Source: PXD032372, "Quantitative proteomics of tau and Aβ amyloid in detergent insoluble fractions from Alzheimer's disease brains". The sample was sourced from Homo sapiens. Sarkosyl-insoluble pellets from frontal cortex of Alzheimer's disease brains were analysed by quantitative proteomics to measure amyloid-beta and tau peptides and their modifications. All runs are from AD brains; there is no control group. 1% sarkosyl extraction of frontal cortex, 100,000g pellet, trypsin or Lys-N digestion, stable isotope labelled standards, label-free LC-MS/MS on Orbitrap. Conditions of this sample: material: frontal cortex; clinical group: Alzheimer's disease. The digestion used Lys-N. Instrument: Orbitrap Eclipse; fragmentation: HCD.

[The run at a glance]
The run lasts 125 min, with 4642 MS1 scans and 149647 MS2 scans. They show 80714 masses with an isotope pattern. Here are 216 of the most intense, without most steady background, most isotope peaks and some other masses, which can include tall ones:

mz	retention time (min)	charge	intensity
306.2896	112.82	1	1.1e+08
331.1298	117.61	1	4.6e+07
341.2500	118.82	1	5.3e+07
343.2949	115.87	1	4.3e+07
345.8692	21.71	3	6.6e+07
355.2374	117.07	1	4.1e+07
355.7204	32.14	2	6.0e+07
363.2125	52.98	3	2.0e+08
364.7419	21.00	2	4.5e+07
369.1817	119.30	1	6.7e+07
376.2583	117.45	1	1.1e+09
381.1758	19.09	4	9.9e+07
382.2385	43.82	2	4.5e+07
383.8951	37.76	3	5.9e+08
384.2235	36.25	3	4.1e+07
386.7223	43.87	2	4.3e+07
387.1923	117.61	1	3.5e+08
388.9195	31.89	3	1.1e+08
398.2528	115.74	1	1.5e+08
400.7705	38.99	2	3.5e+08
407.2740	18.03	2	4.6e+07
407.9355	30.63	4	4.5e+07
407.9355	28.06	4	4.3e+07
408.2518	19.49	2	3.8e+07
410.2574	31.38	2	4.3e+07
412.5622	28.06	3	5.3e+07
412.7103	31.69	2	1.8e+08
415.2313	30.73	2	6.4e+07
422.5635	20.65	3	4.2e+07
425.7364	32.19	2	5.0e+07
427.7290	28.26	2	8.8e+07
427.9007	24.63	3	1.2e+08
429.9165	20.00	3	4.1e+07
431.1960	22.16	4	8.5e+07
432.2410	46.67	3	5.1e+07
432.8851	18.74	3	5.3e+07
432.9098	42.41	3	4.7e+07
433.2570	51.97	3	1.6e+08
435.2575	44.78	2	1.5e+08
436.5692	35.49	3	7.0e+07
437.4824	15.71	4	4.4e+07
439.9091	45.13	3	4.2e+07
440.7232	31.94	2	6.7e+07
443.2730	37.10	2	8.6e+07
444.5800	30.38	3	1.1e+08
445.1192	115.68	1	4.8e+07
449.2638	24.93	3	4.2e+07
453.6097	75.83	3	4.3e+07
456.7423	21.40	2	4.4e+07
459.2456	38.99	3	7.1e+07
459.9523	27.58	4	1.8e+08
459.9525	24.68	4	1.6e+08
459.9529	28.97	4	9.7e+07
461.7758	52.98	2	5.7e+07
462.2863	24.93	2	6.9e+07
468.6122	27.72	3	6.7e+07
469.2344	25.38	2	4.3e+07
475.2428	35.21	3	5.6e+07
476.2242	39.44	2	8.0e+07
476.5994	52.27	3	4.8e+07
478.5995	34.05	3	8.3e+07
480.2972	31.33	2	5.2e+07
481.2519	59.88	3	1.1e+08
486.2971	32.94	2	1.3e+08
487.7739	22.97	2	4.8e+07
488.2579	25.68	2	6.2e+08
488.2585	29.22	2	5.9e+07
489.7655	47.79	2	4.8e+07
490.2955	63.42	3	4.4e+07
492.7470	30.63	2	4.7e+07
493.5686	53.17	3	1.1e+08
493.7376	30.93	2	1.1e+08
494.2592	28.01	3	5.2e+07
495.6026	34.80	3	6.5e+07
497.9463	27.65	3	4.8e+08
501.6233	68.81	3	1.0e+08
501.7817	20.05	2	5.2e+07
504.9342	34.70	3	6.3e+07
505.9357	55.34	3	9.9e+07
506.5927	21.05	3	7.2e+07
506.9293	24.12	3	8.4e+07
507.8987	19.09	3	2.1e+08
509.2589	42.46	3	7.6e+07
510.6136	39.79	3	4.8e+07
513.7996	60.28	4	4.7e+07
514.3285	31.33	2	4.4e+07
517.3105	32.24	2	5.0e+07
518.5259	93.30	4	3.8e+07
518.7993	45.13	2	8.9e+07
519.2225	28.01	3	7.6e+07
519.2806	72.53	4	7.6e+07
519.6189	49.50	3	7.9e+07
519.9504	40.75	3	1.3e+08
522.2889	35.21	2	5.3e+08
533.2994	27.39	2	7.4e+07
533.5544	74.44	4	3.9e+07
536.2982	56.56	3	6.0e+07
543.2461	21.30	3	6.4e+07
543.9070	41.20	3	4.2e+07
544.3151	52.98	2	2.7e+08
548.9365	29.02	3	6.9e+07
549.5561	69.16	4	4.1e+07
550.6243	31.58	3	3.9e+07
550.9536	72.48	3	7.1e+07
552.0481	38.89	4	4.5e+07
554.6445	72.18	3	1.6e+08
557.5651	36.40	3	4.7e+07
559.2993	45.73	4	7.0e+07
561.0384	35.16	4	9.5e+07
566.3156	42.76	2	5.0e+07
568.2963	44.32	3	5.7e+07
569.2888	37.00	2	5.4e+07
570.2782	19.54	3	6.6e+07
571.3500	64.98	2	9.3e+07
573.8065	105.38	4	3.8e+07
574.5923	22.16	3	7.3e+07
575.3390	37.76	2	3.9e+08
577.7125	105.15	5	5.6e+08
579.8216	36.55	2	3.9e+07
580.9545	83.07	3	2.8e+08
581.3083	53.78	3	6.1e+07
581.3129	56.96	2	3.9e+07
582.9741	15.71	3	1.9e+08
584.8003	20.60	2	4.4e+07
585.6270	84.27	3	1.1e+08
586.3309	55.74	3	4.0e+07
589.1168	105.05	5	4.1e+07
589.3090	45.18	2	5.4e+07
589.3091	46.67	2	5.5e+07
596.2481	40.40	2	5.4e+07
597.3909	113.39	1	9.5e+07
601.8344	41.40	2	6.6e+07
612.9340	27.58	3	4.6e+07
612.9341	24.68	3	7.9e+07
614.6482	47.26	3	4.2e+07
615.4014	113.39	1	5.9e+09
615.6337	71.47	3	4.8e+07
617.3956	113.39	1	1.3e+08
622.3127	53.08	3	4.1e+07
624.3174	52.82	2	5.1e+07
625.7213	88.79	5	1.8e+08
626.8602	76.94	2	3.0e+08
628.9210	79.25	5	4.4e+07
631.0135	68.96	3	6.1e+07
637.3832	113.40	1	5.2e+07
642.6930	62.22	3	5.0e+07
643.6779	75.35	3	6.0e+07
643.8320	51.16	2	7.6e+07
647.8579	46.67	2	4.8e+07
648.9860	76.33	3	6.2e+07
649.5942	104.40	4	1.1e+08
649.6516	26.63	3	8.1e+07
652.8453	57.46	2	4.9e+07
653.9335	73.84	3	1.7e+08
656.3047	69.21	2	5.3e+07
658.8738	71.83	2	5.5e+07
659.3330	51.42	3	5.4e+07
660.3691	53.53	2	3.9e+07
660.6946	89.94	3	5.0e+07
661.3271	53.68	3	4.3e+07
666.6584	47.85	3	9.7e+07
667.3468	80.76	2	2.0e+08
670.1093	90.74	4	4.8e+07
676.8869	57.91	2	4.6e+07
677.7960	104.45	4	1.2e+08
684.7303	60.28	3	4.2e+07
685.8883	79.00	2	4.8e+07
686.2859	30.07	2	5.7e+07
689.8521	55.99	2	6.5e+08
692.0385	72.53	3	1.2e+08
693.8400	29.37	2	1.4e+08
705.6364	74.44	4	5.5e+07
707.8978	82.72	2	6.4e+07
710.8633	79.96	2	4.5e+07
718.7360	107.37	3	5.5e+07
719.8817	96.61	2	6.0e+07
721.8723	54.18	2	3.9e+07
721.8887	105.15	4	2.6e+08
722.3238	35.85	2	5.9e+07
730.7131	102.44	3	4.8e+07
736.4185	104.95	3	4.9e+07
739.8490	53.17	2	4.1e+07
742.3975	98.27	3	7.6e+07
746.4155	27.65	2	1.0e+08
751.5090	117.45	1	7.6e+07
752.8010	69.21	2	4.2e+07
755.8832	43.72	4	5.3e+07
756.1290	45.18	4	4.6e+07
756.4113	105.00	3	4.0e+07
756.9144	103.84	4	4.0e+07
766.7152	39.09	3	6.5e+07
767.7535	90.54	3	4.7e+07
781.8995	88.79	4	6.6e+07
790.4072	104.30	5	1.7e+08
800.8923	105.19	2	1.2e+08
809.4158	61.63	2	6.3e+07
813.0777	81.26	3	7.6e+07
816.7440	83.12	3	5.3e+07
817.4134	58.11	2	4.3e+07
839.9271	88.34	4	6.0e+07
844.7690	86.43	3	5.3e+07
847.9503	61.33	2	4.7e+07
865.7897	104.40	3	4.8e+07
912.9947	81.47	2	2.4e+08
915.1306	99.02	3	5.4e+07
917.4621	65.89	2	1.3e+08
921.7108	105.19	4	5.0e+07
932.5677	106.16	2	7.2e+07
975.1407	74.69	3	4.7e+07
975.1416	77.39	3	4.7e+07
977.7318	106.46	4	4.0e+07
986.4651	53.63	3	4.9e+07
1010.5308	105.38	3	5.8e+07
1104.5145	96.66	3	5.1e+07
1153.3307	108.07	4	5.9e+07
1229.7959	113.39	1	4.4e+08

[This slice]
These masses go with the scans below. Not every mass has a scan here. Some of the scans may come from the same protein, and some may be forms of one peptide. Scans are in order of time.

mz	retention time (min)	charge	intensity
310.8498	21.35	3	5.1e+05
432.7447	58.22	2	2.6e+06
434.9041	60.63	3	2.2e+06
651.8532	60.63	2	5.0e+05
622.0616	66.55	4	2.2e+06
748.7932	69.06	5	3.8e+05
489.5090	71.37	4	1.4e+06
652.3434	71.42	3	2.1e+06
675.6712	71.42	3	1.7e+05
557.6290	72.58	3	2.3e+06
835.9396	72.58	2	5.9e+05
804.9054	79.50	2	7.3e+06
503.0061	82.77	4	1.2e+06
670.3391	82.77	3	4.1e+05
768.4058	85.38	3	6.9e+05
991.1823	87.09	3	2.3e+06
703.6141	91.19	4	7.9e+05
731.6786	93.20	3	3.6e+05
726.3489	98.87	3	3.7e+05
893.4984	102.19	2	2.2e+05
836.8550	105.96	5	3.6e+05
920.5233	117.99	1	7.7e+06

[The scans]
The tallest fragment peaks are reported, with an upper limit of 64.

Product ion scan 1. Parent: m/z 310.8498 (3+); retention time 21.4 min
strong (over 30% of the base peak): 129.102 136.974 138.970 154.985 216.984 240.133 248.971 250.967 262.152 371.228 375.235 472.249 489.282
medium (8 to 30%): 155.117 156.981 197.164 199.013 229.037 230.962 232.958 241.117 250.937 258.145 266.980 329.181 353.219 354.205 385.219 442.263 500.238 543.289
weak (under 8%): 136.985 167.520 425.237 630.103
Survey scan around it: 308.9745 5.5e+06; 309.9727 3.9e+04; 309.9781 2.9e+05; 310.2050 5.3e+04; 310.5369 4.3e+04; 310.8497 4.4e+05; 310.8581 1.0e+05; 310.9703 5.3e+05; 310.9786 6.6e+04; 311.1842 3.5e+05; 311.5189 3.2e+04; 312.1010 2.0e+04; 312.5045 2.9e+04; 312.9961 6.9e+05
Candidate: KELANIRS (firm, 99%)
From: AP-2 complex subunit alpha-1 (AP2A1, O95782) (or a close relative)
Peaks accounted for: b2-H2O = 240.133 | b2-NH3 = 241.117 | b2 = 258.145 | y2 = 262.152 | b3-H2O = 353.219 | b3-NH3 = 354.205 | b3 = 371.228 | y3 = 375.235 | b4-NH3 = 425.237 | b4 = 442.263 | y4-NH3 = 472.249 | y4 = 489.282 | y5-NH3 = 543.289

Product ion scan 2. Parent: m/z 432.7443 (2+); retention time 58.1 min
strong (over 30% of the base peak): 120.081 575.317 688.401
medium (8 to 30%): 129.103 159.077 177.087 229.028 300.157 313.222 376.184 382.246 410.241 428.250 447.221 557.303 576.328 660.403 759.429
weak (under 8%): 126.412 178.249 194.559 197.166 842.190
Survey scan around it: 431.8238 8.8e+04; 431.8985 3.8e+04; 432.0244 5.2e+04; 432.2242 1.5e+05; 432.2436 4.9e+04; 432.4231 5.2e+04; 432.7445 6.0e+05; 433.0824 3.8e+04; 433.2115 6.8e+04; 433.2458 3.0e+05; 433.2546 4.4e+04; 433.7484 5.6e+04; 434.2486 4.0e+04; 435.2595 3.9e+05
Candidate: KALDFIAS (firm, 99%)
From: Alpha-actinin-4 (ACTN4, O43707) (or a close relative)
Peaks accounted for: imm. F = 120.081 | y2-H2O = 159.077 | y2 = 177.087 | ALD internal = 300.157 | b3 = 313.222 | LDF internal = 376.184 | b4-H2O = 410.241 | b4 = 428.250 | ALDF internal = 447.221 | b5-H2O = 557.303 | b5 = 575.317 | a6 = 660.403 | b6 = 688.401 | b7 = 759.429

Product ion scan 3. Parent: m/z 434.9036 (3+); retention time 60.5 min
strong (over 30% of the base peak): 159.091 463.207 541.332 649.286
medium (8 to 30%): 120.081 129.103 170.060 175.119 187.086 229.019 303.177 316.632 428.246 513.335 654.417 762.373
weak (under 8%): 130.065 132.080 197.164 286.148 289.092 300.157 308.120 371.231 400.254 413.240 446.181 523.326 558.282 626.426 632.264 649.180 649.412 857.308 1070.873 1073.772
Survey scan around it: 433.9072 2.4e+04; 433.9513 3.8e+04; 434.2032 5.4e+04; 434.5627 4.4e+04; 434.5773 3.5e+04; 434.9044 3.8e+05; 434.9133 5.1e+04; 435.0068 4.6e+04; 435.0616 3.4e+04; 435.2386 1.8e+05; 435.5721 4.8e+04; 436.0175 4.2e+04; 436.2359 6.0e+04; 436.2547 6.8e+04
Candidate: KEGLLLWC[Carbamidomethyl]QR (firm, 99%)
From: Alpha-actinin-4 (ACTN4, O43707) (or a close relative)
Peaks accounted for: imm. W = 159.091 | y1 = 175.119 | y2-NH3 = 286.148 | EGL internal = 300.157 | y2 = 303.177 | y4-NH3++ = 316.632 | a4 = 400.254 | EGLL internal = 413.240 | b4 = 428.246 | y3-NH3 = 446.181 | y3 = 463.207 | a5 = 513.335 | b5-H2O = 523.326 | b5 = 541.332 | a6 = 626.426 | y4-NH3 = 632.264 | y4 = 649.286 | b6 = 654.417 | y5 = 762.373

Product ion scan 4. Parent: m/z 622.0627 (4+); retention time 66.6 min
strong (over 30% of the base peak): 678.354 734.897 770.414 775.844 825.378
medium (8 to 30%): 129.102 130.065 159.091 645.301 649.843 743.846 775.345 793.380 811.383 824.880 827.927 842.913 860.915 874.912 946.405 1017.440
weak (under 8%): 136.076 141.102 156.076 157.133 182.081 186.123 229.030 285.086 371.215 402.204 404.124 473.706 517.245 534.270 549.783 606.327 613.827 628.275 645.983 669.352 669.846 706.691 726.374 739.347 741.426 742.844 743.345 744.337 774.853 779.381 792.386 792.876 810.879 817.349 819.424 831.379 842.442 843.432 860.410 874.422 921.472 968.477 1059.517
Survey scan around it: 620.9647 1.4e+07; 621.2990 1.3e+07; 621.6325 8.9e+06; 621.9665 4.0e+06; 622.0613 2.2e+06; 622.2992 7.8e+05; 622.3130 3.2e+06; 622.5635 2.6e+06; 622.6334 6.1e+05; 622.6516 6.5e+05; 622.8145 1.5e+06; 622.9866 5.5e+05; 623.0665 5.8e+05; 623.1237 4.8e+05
Candidate: KIC[Carbamidomethyl]DQWDALGSLTHSRREALE (good, 90%)
From: Alpha-actinin-4 (ACTN4, O43707)
Peaks accounted for: imm. W = 159.091 | C[Carbamidomethyl]DQ internal = 404.124 | b7++ = 473.706 | b4 = 517.245 | y9++ = 549.783 | y10++ = 606.327 | b5-NH3 = 628.275 | b5 = 645.301 | y11++ = 649.843 | y12-H2O++ = 669.352 | y12-NH3++ = 669.846 | y12++ = 678.354 | y13++ = 734.897 | y14++ = 770.414 | y15++ = 827.927 | b6 = 831.379 | y7-H2O = 842.442 | y7-NH3 = 843.432 | b7 = 946.405 | b8 = 1017.440

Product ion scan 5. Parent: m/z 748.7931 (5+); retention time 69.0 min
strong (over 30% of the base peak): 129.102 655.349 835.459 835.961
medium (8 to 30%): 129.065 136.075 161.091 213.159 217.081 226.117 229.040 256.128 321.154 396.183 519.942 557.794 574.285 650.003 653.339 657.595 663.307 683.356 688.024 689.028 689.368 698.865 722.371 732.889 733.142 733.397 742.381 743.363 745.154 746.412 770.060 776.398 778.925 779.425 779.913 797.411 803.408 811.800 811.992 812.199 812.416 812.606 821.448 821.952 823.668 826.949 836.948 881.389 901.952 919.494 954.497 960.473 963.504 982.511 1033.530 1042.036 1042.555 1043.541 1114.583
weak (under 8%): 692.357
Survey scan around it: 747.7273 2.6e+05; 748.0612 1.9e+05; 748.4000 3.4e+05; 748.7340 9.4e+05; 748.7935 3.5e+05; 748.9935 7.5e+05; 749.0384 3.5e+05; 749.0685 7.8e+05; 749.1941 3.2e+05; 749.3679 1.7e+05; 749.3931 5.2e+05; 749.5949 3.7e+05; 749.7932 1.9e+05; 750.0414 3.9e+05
Candidate: KEAQRIAESNHIKLSGSNPYTTVTPQIINSKWE (tentative, 60%)
From: Alpha-actinin-4 (ACTN4, O43707), if the peptide is right
Peaks accounted for: imm. Y = 136.075 | y9++ = 557.794 | b18+++ = 655.349 | y5 = 663.307 | b12++ = 689.368 | y6 = 776.398 | b18++ = 982.511 | y9 = 1114.583

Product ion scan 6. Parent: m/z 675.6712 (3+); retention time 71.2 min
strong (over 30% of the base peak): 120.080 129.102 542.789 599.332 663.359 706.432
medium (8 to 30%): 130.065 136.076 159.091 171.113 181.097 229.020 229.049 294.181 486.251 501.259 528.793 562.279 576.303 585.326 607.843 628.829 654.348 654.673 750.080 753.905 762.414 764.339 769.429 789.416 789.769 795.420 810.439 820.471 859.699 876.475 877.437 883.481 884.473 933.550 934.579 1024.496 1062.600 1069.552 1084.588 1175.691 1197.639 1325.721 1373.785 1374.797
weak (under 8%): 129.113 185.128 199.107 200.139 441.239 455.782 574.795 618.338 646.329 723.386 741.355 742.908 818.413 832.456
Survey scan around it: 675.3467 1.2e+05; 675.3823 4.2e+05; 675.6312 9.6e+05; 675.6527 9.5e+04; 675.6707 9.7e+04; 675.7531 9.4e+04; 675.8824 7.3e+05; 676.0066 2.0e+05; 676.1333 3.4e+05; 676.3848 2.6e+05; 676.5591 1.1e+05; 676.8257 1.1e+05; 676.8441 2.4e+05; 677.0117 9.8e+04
Candidate: KGDGM[Oxidation]RGLAVFISDIRNC[Carbamidomethyl] (good, 90%)
From: AP-2 complex subunit alpha-1 (AP2A1, O95782) (or a close relative)
Peaks accounted for: imm. F = 120.080 | imm. R = 129.113 | b10++ = 501.259 | y4 = 562.279 | b11++ = 574.795 | y11++ = 654.348 | y6 = 764.339 | y7 = 877.437 | y8 = 1024.496 | b11-CH4SO = 1084.588

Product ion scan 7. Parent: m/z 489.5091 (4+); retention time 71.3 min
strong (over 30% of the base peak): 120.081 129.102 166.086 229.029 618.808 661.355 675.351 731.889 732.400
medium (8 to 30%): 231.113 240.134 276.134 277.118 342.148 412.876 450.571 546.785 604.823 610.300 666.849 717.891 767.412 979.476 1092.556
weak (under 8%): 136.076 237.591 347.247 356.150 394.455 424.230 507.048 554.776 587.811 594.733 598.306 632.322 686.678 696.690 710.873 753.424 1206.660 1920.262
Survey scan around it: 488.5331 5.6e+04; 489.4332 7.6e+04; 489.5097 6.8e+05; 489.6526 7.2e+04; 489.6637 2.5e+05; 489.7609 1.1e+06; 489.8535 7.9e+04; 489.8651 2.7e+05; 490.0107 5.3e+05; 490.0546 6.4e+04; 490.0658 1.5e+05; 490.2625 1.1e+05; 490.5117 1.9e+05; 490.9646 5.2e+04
Candidate: KEPVSRHLC[Carbamidomethyl]ELLAQQF (good, 90%)
From: AP-2 complex subunit alpha-1 (AP2A1, O95782)
Peaks accounted for: imm. F = 120.081 | y1 = 166.086 | b2-H2O = 240.134 | y2-H2O = 276.134 | y2-NH3 = 277.118 | b10+++ = 412.876 | b11+++ = 450.571 | b10-NH3++ = 610.300 | b10++ = 618.808 | b11++ = 675.351 | b12++ = 731.889 | b13++ = 767.412

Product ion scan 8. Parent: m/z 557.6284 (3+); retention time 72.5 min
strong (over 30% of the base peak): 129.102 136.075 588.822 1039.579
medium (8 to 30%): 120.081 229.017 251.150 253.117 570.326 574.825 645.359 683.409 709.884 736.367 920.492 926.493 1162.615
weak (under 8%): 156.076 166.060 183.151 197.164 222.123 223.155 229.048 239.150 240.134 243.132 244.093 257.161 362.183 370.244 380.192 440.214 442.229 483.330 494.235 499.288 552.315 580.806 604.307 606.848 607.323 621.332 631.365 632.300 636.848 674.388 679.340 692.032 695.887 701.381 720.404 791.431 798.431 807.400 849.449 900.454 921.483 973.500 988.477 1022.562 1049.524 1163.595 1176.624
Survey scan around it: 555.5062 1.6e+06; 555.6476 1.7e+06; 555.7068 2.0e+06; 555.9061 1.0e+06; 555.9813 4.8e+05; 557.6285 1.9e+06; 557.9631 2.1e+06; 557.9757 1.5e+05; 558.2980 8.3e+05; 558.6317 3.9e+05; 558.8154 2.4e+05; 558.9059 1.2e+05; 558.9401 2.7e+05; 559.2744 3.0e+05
Candidate: KQLEAIDQLHLEYA (firm, 99%)
From: Alpha-actinin-4 (ACTN4, O43707)
Peaks accounted for: b2-H2O++ = 120.081 | imm. Y = 136.075 | LH-CO internal = 223.155 | b2-H2O = 239.150 | b2-NH3 = 240.134 | LE internal = 243.132 | DQ internal = 244.093 | LH internal = 251.150 | y2 = 253.117 | b2 = 257.161 | HLE-H2O internal = 362.183 | b3 = 370.244 | HLE internal = 380.192 | QLEA internal = 442.229 | DQLH internal = 494.235 | b4 = 499.288 | b5-H2O = 552.315 | b5 = 570.326 | b10++ = 588.822 | y5 = 632.300 | b11-NH3++ = 636.848 | b11++ = 645.359 | b6 = 683.409 | b12-NH3++ = 701.381 | b12++ = 709.884 | b7 = 798.431 | b8 = 926.493 | y8 = 988.477 | b9-NH3 = 1022.562 | b9 = 1039.579 | b10 = 1176.624

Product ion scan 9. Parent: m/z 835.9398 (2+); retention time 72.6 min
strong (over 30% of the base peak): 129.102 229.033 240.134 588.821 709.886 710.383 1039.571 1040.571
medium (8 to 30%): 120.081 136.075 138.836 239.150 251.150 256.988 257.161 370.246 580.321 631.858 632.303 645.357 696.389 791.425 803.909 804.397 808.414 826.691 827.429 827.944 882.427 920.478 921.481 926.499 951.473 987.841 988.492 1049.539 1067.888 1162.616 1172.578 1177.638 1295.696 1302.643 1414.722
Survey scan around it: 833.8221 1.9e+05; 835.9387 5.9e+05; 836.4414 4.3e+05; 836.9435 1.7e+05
The same neutral mass as scan 8, at another charge and at about the same time. The peaks in common include that scan's b3, b8, b9, b10++, b11++, b12++, y5 and y8.
Candidate: KQLEAIDQLHLEYA (firm, 99%)
From: Alpha-actinin-4 (ACTN4, O43707)
Peaks accounted for: imm. Y = 136.075 | b2-H2O = 239.150 | b2-NH3 = 240.134 | LH internal = 251.150 | b2 = 257.161 | b3 = 370.246 | b10++ = 588.821 | y5 = 632.303 | b11++ = 645.357 | b12++ = 709.886 | b12++ isotope = 710.383 | b13++ = 791.425 | parent-NH3++ = 827.429 | b8 = 926.499 | y8 = 988.492 | b9 = 1039.571 | b9 isotope = 1040.571 | y10 = 1172.578 | y12 = 1414.722

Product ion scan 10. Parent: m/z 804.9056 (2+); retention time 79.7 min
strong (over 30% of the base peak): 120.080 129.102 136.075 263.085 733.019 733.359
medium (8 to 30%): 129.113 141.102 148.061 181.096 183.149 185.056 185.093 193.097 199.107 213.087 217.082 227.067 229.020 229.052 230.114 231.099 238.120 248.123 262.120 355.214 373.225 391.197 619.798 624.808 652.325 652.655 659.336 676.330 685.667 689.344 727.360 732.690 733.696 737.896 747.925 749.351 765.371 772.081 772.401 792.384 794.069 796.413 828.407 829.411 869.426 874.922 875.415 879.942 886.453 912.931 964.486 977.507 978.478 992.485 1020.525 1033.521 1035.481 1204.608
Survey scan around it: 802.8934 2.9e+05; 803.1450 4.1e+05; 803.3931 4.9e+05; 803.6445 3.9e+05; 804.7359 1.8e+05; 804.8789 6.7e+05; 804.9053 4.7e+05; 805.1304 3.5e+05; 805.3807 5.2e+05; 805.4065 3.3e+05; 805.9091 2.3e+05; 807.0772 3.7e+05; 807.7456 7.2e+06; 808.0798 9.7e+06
Candidate: KC[Carbamidomethyl]QLEINFNTLQT (good, 90%)
From: Alpha-actinin-4 (ACTN4, O43707) (or a close relative)
Peaks accounted for: imm. F = 120.080 | y2-H2O = 230.114 | y2-NH3 = 231.099 | y2 = 248.123 | b10++ = 624.808 | b6 = 772.401 | b7-NH3 = 869.426 | b7 = 886.453 | b8 = 1033.521

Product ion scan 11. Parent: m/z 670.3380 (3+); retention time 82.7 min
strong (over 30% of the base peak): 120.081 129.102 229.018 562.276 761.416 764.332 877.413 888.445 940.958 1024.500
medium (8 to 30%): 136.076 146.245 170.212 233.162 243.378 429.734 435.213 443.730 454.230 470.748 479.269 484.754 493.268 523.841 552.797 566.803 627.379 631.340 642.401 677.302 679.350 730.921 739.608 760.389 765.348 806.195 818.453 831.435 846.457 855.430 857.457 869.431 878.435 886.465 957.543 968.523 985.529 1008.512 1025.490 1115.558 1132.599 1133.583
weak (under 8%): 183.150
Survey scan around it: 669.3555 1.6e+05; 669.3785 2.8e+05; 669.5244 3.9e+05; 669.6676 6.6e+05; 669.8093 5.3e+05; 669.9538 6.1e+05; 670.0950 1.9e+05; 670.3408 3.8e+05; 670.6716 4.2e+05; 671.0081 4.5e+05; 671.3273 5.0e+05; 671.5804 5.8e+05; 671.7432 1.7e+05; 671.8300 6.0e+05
Relative to scan 6, the neutral mass is about 16.00 Da lighter. The peaks in common include scan 6's y4, y6 and y8. Moved by the same mass, divided by the ion's charge: scan 6's b10++ to 493.268, b11++ to 566.803.
Candidate: KGDGMRGLAVFISDIRNC[Carbamidomethyl] (good, 90%)
From: AP-2 complex subunit alpha-1 (AP2A1, O95782) (or a close relative)
Peaks accounted for: imm. F = 120.081 | b9-NH3++ = 435.213 | b9++ = 443.730 | b10-NH3++ = 484.754 | b10++ = 493.268 | y4 = 562.276 | b11++ = 566.803 | y5 = 677.302 | y6 = 764.332 | b9-NH3 = 869.431 | y7 = 877.413 | b9 = 886.465 | y17++ = 940.958 | b10 = 985.529 | y8 = 1024.500 | b11-NH3 = 1115.558 | b11 = 1132.599

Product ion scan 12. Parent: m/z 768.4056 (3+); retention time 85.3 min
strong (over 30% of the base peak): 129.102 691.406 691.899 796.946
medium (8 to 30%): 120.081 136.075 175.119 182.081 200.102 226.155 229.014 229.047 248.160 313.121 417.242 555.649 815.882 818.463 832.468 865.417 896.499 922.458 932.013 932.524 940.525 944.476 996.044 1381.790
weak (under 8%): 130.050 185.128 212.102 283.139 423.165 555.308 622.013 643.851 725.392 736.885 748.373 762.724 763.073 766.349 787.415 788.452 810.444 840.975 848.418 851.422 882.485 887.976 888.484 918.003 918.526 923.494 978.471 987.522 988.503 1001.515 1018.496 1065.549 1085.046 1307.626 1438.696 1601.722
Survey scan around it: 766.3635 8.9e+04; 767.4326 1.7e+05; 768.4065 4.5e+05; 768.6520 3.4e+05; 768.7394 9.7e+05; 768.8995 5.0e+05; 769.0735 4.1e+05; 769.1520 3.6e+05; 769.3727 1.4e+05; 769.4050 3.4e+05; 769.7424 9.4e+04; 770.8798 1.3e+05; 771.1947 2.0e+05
Candidate: KALQVGC[Carbamidomethyl]LLRLEPNAQAQMY (good, 90%)
From: AP-2 complex subunit alpha-1 (AP2A1, O95782)
Peaks accounted for: imm. Y = 136.075 | y1 = 182.081 | PNA internal = 283.139 | y2 = 313.121 | b12++ = 691.406 | parent-NH3+++ = 762.724 | b14++ = 796.946 | b15++ = 832.468 | b16-NH3++ = 887.976 | b16-NH3++ isotope = 888.484 | b16++ = 896.499 | b17-NH3++ = 923.494 | b17++ = 932.013 | b18-NH3++ = 987.522 | b18++ = 996.044 | b12 = 1381.790

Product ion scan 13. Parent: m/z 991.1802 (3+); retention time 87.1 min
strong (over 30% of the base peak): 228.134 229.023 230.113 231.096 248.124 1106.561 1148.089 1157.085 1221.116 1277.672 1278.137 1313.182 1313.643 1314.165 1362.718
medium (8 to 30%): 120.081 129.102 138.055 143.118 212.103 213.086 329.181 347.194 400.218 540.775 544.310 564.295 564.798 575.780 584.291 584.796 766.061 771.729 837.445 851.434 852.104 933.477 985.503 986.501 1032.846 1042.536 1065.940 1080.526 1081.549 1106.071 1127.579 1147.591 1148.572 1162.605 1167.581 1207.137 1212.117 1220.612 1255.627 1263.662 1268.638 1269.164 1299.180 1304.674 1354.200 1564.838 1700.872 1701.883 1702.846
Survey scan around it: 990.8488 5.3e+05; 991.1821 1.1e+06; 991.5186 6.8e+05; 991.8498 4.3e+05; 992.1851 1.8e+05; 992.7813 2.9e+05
Candidate: KTSVQFQNFSPTVVHPGDLQ[Deamidated]TQLAVQT (tentative, 40%)
From: AP-2 complex subunit alpha-1 (AP2A1, O95782), if the peptide is right
Peaks accounted for: imm. F = 120.081 | VQ internal = 228.134 | y2-H2O = 230.113 | y2-NH3 = 231.096 | y2 = 248.124 | y3-H2O = 329.181 | y3 = 347.194 | y4-H2O = 400.218 | b9++ = 540.775 | b5 = 544.310 | b10-NH3++ = 575.780 | b10++ = 584.291 | b10++ isotope = 584.796 | b8 = 933.477 | b18++ = 985.503 | b9 = 1080.526 | b20++ = 1106.561 | b21-H2O++ = 1148.089 | b21-NH3++ = 1148.572 | b21++ = 1157.085 | b10 = 1167.581 | b22-H2O++ = 1212.117 | b22++ = 1221.116 | b23-H2O++ = 1268.638 | b23++ = 1277.672 | b24-NH3++ = 1304.674 | b24++ = 1313.182 | b25-NH3++ = 1354.200 | b25++ = 1362.718 | b15 = 1700.872 | b15 isotope = 1701.883

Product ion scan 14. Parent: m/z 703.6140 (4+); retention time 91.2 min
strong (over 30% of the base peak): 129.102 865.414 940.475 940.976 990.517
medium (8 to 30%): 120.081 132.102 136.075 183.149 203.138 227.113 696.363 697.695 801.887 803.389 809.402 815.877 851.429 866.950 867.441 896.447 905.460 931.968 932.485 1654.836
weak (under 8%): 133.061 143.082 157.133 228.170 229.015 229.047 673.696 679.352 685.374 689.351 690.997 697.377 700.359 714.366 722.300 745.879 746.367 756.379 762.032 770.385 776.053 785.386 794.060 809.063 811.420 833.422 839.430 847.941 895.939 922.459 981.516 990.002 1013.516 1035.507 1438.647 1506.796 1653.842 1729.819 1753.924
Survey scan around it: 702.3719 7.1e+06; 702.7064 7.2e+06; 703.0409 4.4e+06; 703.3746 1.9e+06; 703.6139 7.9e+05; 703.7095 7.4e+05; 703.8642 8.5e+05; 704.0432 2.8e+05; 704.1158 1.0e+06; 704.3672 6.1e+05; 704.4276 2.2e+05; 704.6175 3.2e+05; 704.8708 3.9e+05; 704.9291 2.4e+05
Candidate: KGDGM[Oxidation]RGLAVFISDIRNC[Carbamidomethyl]KSKEAEI via the M+1 peak (tentative, 60%)
From: AP-2 complex subunit alpha-1 (AP2A1, O95782) (or a close relative), if the peptide is right
Peaks accounted for: imm. F = 120.081 | y1 = 132.102 | b16++ = 866.950 | y15-H2O++ = 896.447 | y15++ = 905.460 | y17-H2O++ = 981.516 | y17++ = 990.517

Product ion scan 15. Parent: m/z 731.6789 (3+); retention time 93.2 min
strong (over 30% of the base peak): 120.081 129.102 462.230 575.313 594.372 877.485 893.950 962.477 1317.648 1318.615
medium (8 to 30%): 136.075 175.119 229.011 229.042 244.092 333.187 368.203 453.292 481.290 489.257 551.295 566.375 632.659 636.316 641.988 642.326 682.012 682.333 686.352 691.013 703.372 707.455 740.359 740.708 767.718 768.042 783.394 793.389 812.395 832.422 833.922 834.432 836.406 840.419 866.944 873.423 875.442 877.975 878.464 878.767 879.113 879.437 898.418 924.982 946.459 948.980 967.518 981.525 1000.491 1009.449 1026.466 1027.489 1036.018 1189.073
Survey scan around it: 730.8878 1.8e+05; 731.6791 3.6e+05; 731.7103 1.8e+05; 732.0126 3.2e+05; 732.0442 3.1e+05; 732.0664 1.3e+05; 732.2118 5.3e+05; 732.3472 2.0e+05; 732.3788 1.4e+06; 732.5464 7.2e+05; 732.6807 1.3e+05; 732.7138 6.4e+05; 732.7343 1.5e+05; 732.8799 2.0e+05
Candidate: KFFQPTEM[Oxidation]AAQDFFQRW (tentative, 50%) or KFFQPTEMASQDFFQRW (speculative, 35%)
Another sequence also explains some of the peaks.
From: AP-2 complex subunit alpha-1 (AP2A1, O95782), if the peptide is right
Peaks accounted for (first sequence): imm. F = 120.081 | y3 = 489.257 | b4 = 551.295 | y4 = 636.316 | y5 = 783.394 | y6 = 898.418 | y7-NH3 = 1009.449 | y7 = 1026.466
Likely also present: KEPRWDQSTFIGRANHFFTVTDPRNILLTNEQLESAR [z=6] - y1 = 175.119 | y3 = 333.187 | y4 = 462.230 | y5 = 575.313 | y6 = 703.372 | y8 = 946.459 | b8 = 1027.489

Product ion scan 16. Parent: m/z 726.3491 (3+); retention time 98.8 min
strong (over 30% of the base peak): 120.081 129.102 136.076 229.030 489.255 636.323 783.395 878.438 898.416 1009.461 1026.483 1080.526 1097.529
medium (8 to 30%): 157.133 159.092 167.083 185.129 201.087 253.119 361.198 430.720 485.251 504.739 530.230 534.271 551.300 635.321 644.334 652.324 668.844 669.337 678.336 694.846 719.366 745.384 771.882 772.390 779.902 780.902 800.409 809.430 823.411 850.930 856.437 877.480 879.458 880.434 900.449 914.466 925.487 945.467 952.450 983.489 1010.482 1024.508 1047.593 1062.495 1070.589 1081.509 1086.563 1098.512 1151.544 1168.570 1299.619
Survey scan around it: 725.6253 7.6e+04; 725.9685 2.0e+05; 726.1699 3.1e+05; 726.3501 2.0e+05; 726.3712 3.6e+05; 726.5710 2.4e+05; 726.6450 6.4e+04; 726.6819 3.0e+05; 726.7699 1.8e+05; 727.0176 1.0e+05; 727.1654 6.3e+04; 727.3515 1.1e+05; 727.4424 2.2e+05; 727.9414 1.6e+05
Candidate: KFFQPTEMAAQDFFQRW (firm, 99%)
From: AP-2 complex subunit alpha-1 (AP2A1, O95782)
Peaks accounted for: imm. F = 120.081 | imm. W = 159.092 | y2 = 361.198 | b7-H2O++ = 430.720 | y3 = 489.255 | y7-H2O++ = 504.739 | PTEMA internal = 530.230 | b4-NH3 = 534.271 | b4 = 551.300 | y4 = 636.323 | y5 = 783.395 | b7 = 878.438 | y6 = 898.416 | y7-NH3 = 1009.461 | y7 = 1026.483 | b9-H2O = 1062.495 | b9 = 1080.526 | y8 = 1097.529 | b10 = 1151.544 | y9 = 1168.570 | y10 = 1299.619

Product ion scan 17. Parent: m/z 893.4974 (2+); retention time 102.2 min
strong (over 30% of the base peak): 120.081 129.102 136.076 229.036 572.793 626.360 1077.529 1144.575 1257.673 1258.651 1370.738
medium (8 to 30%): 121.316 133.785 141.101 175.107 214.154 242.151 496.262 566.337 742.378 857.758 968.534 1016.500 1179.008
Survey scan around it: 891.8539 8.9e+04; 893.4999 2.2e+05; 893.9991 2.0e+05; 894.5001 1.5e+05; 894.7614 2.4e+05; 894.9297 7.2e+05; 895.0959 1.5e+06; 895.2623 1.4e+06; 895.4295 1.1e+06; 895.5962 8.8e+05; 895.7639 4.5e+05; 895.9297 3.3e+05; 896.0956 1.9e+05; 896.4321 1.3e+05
Candidate: KNNGVLFENQLLQIGV (good, 90%)
From: AP-2 complex subunit alpha-1 (AP2A1, O95782)
Peaks accounted for: imm. F = 120.081 | y2 = 175.107 | b10++ = 572.793 | b6 = 626.360 | b9 = 1016.500 | b10 = 1144.575 | b11 = 1257.673 | b12 = 1370.738

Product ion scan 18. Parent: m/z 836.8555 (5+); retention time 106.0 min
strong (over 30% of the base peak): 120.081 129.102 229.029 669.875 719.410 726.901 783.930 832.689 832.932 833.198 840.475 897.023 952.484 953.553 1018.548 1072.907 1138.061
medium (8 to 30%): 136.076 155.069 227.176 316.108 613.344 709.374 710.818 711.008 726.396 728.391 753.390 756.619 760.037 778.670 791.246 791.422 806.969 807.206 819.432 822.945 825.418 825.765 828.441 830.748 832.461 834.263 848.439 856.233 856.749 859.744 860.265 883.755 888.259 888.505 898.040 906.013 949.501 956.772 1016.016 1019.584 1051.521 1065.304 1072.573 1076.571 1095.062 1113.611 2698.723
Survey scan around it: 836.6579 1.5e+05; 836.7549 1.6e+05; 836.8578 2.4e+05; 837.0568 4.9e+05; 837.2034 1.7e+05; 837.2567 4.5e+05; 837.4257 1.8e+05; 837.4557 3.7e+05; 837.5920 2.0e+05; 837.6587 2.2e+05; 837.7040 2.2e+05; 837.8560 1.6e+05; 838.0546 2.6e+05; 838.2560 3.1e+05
Candidate: KAGTQIENIDEDFRDGLKLMLLLEVISGERLPKPERG (good, 90%)
From: Alpha-actinin-4 (ACTN4, O43707)
Peaks accounted for: b3-H2O++ = 120.081 | y11++ = 613.344 | y12++ = 669.875 | y13++ = 719.410 | b7 = 728.391 | y14++ = 783.930 | b8-NH3 = 825.418 | y15++ = 840.475 | y16-NH3++ = 888.505 | y16++ = 897.023 | y17++ = 953.553 | b18++ = 1016.016 | b19++ = 1072.573 | y29+++ = 1113.611 | b20++ = 1138.061

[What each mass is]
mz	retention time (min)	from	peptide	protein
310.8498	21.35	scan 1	KELANIRS	AP2A1 (or a close relative)
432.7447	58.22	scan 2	KALDFIAS	ACTN4 (or a close relative)
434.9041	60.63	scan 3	KEGLLLWC[Carbamidomethyl]QR	ACTN4 (or a close relative)
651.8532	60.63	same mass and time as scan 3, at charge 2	KEGLLLWC[Carbamidomethyl]QR	ACTN4 (or a close relative)
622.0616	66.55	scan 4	KIC[Carbamidomethyl]DQWDALGSLTHSRREALE	ACTN4
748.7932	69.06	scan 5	KEAQRIAESNHIKLSGSNPYTTVTPQIINSKWE (uncertain)	ACTN4, if the peptide is right
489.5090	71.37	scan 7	KEPVSRHLC[Carbamidomethyl]ELLAQQF	AP2A1
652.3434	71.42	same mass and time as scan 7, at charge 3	KEPVSRHLC[Carbamidomethyl]ELLAQQF	AP2A1
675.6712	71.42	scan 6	KGDGM[Oxidation]RGLAVFISDIRNC[Carbamidomethyl]	AP2A1 (or a close relative)
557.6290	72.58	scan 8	KQLEAIDQLHLEYA	ACTN4
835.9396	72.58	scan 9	KQLEAIDQLHLEYA	ACTN4
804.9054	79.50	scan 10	KC[Carbamidomethyl]QLEINFNTLQT	ACTN4 (or a close relative)
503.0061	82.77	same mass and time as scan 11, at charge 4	KGDGMRGLAVFISDIRNC[Carbamidomethyl]	AP2A1 (or a close relative)
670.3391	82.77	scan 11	KGDGMRGLAVFISDIRNC[Carbamidomethyl]	AP2A1 (or a close relative)
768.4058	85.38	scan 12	KALQVGC[Carbamidomethyl]LLRLEPNAQAQMY	AP2A1
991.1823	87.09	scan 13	KTSVQFQNFSPTVVHPGDLQ[Deamidated]TQLAVQT (only a guess)	AP2A1, if the peptide is right
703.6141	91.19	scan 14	KGDGM[Oxidation]RGLAVFISDIRNC[Carbamidomethyl]KSKEAEI via the M+1 peak (uncertain)	AP2A1 (or a close relative), if the peptide is right
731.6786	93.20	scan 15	KFFQPTEM[Oxidation]AAQDFFQRW (uncertain)	AP2A1, if the peptide is right
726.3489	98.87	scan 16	KFFQPTEMAAQDFFQRW	AP2A1
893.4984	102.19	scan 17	KNNGVLFENQLLQIGV	AP2A1
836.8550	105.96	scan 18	KAGTQIENIDEDFRDGLKLMLLLEVISGERLPKPERG	ACTN4
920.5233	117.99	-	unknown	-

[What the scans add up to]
- Scans 1, 6, 7, 11, 12, 16 and 17: 6 peptides of AP-2 complex subunit alpha-1 (AP2A1, O95782). These scans cover residues 6-23, 35-42, 750-765, 863-879, 935-954 and 962-977 of its 977 residues. 2 of the peptides could also come from a close relative. Scans 13, 14 and 15 may belong here too.
- Scans 2, 3, 4, 8, 9, 10 and 18: 6 peptides of Alpha-actinin-4 (ACTN4, O43707). These scans cover residues 66-102, 114-121, 166-175, 350-362, 497-517 and 521-534 of its 911 residues. 3 of the peptides could also come from a close relative. Scan 5 may belong here too.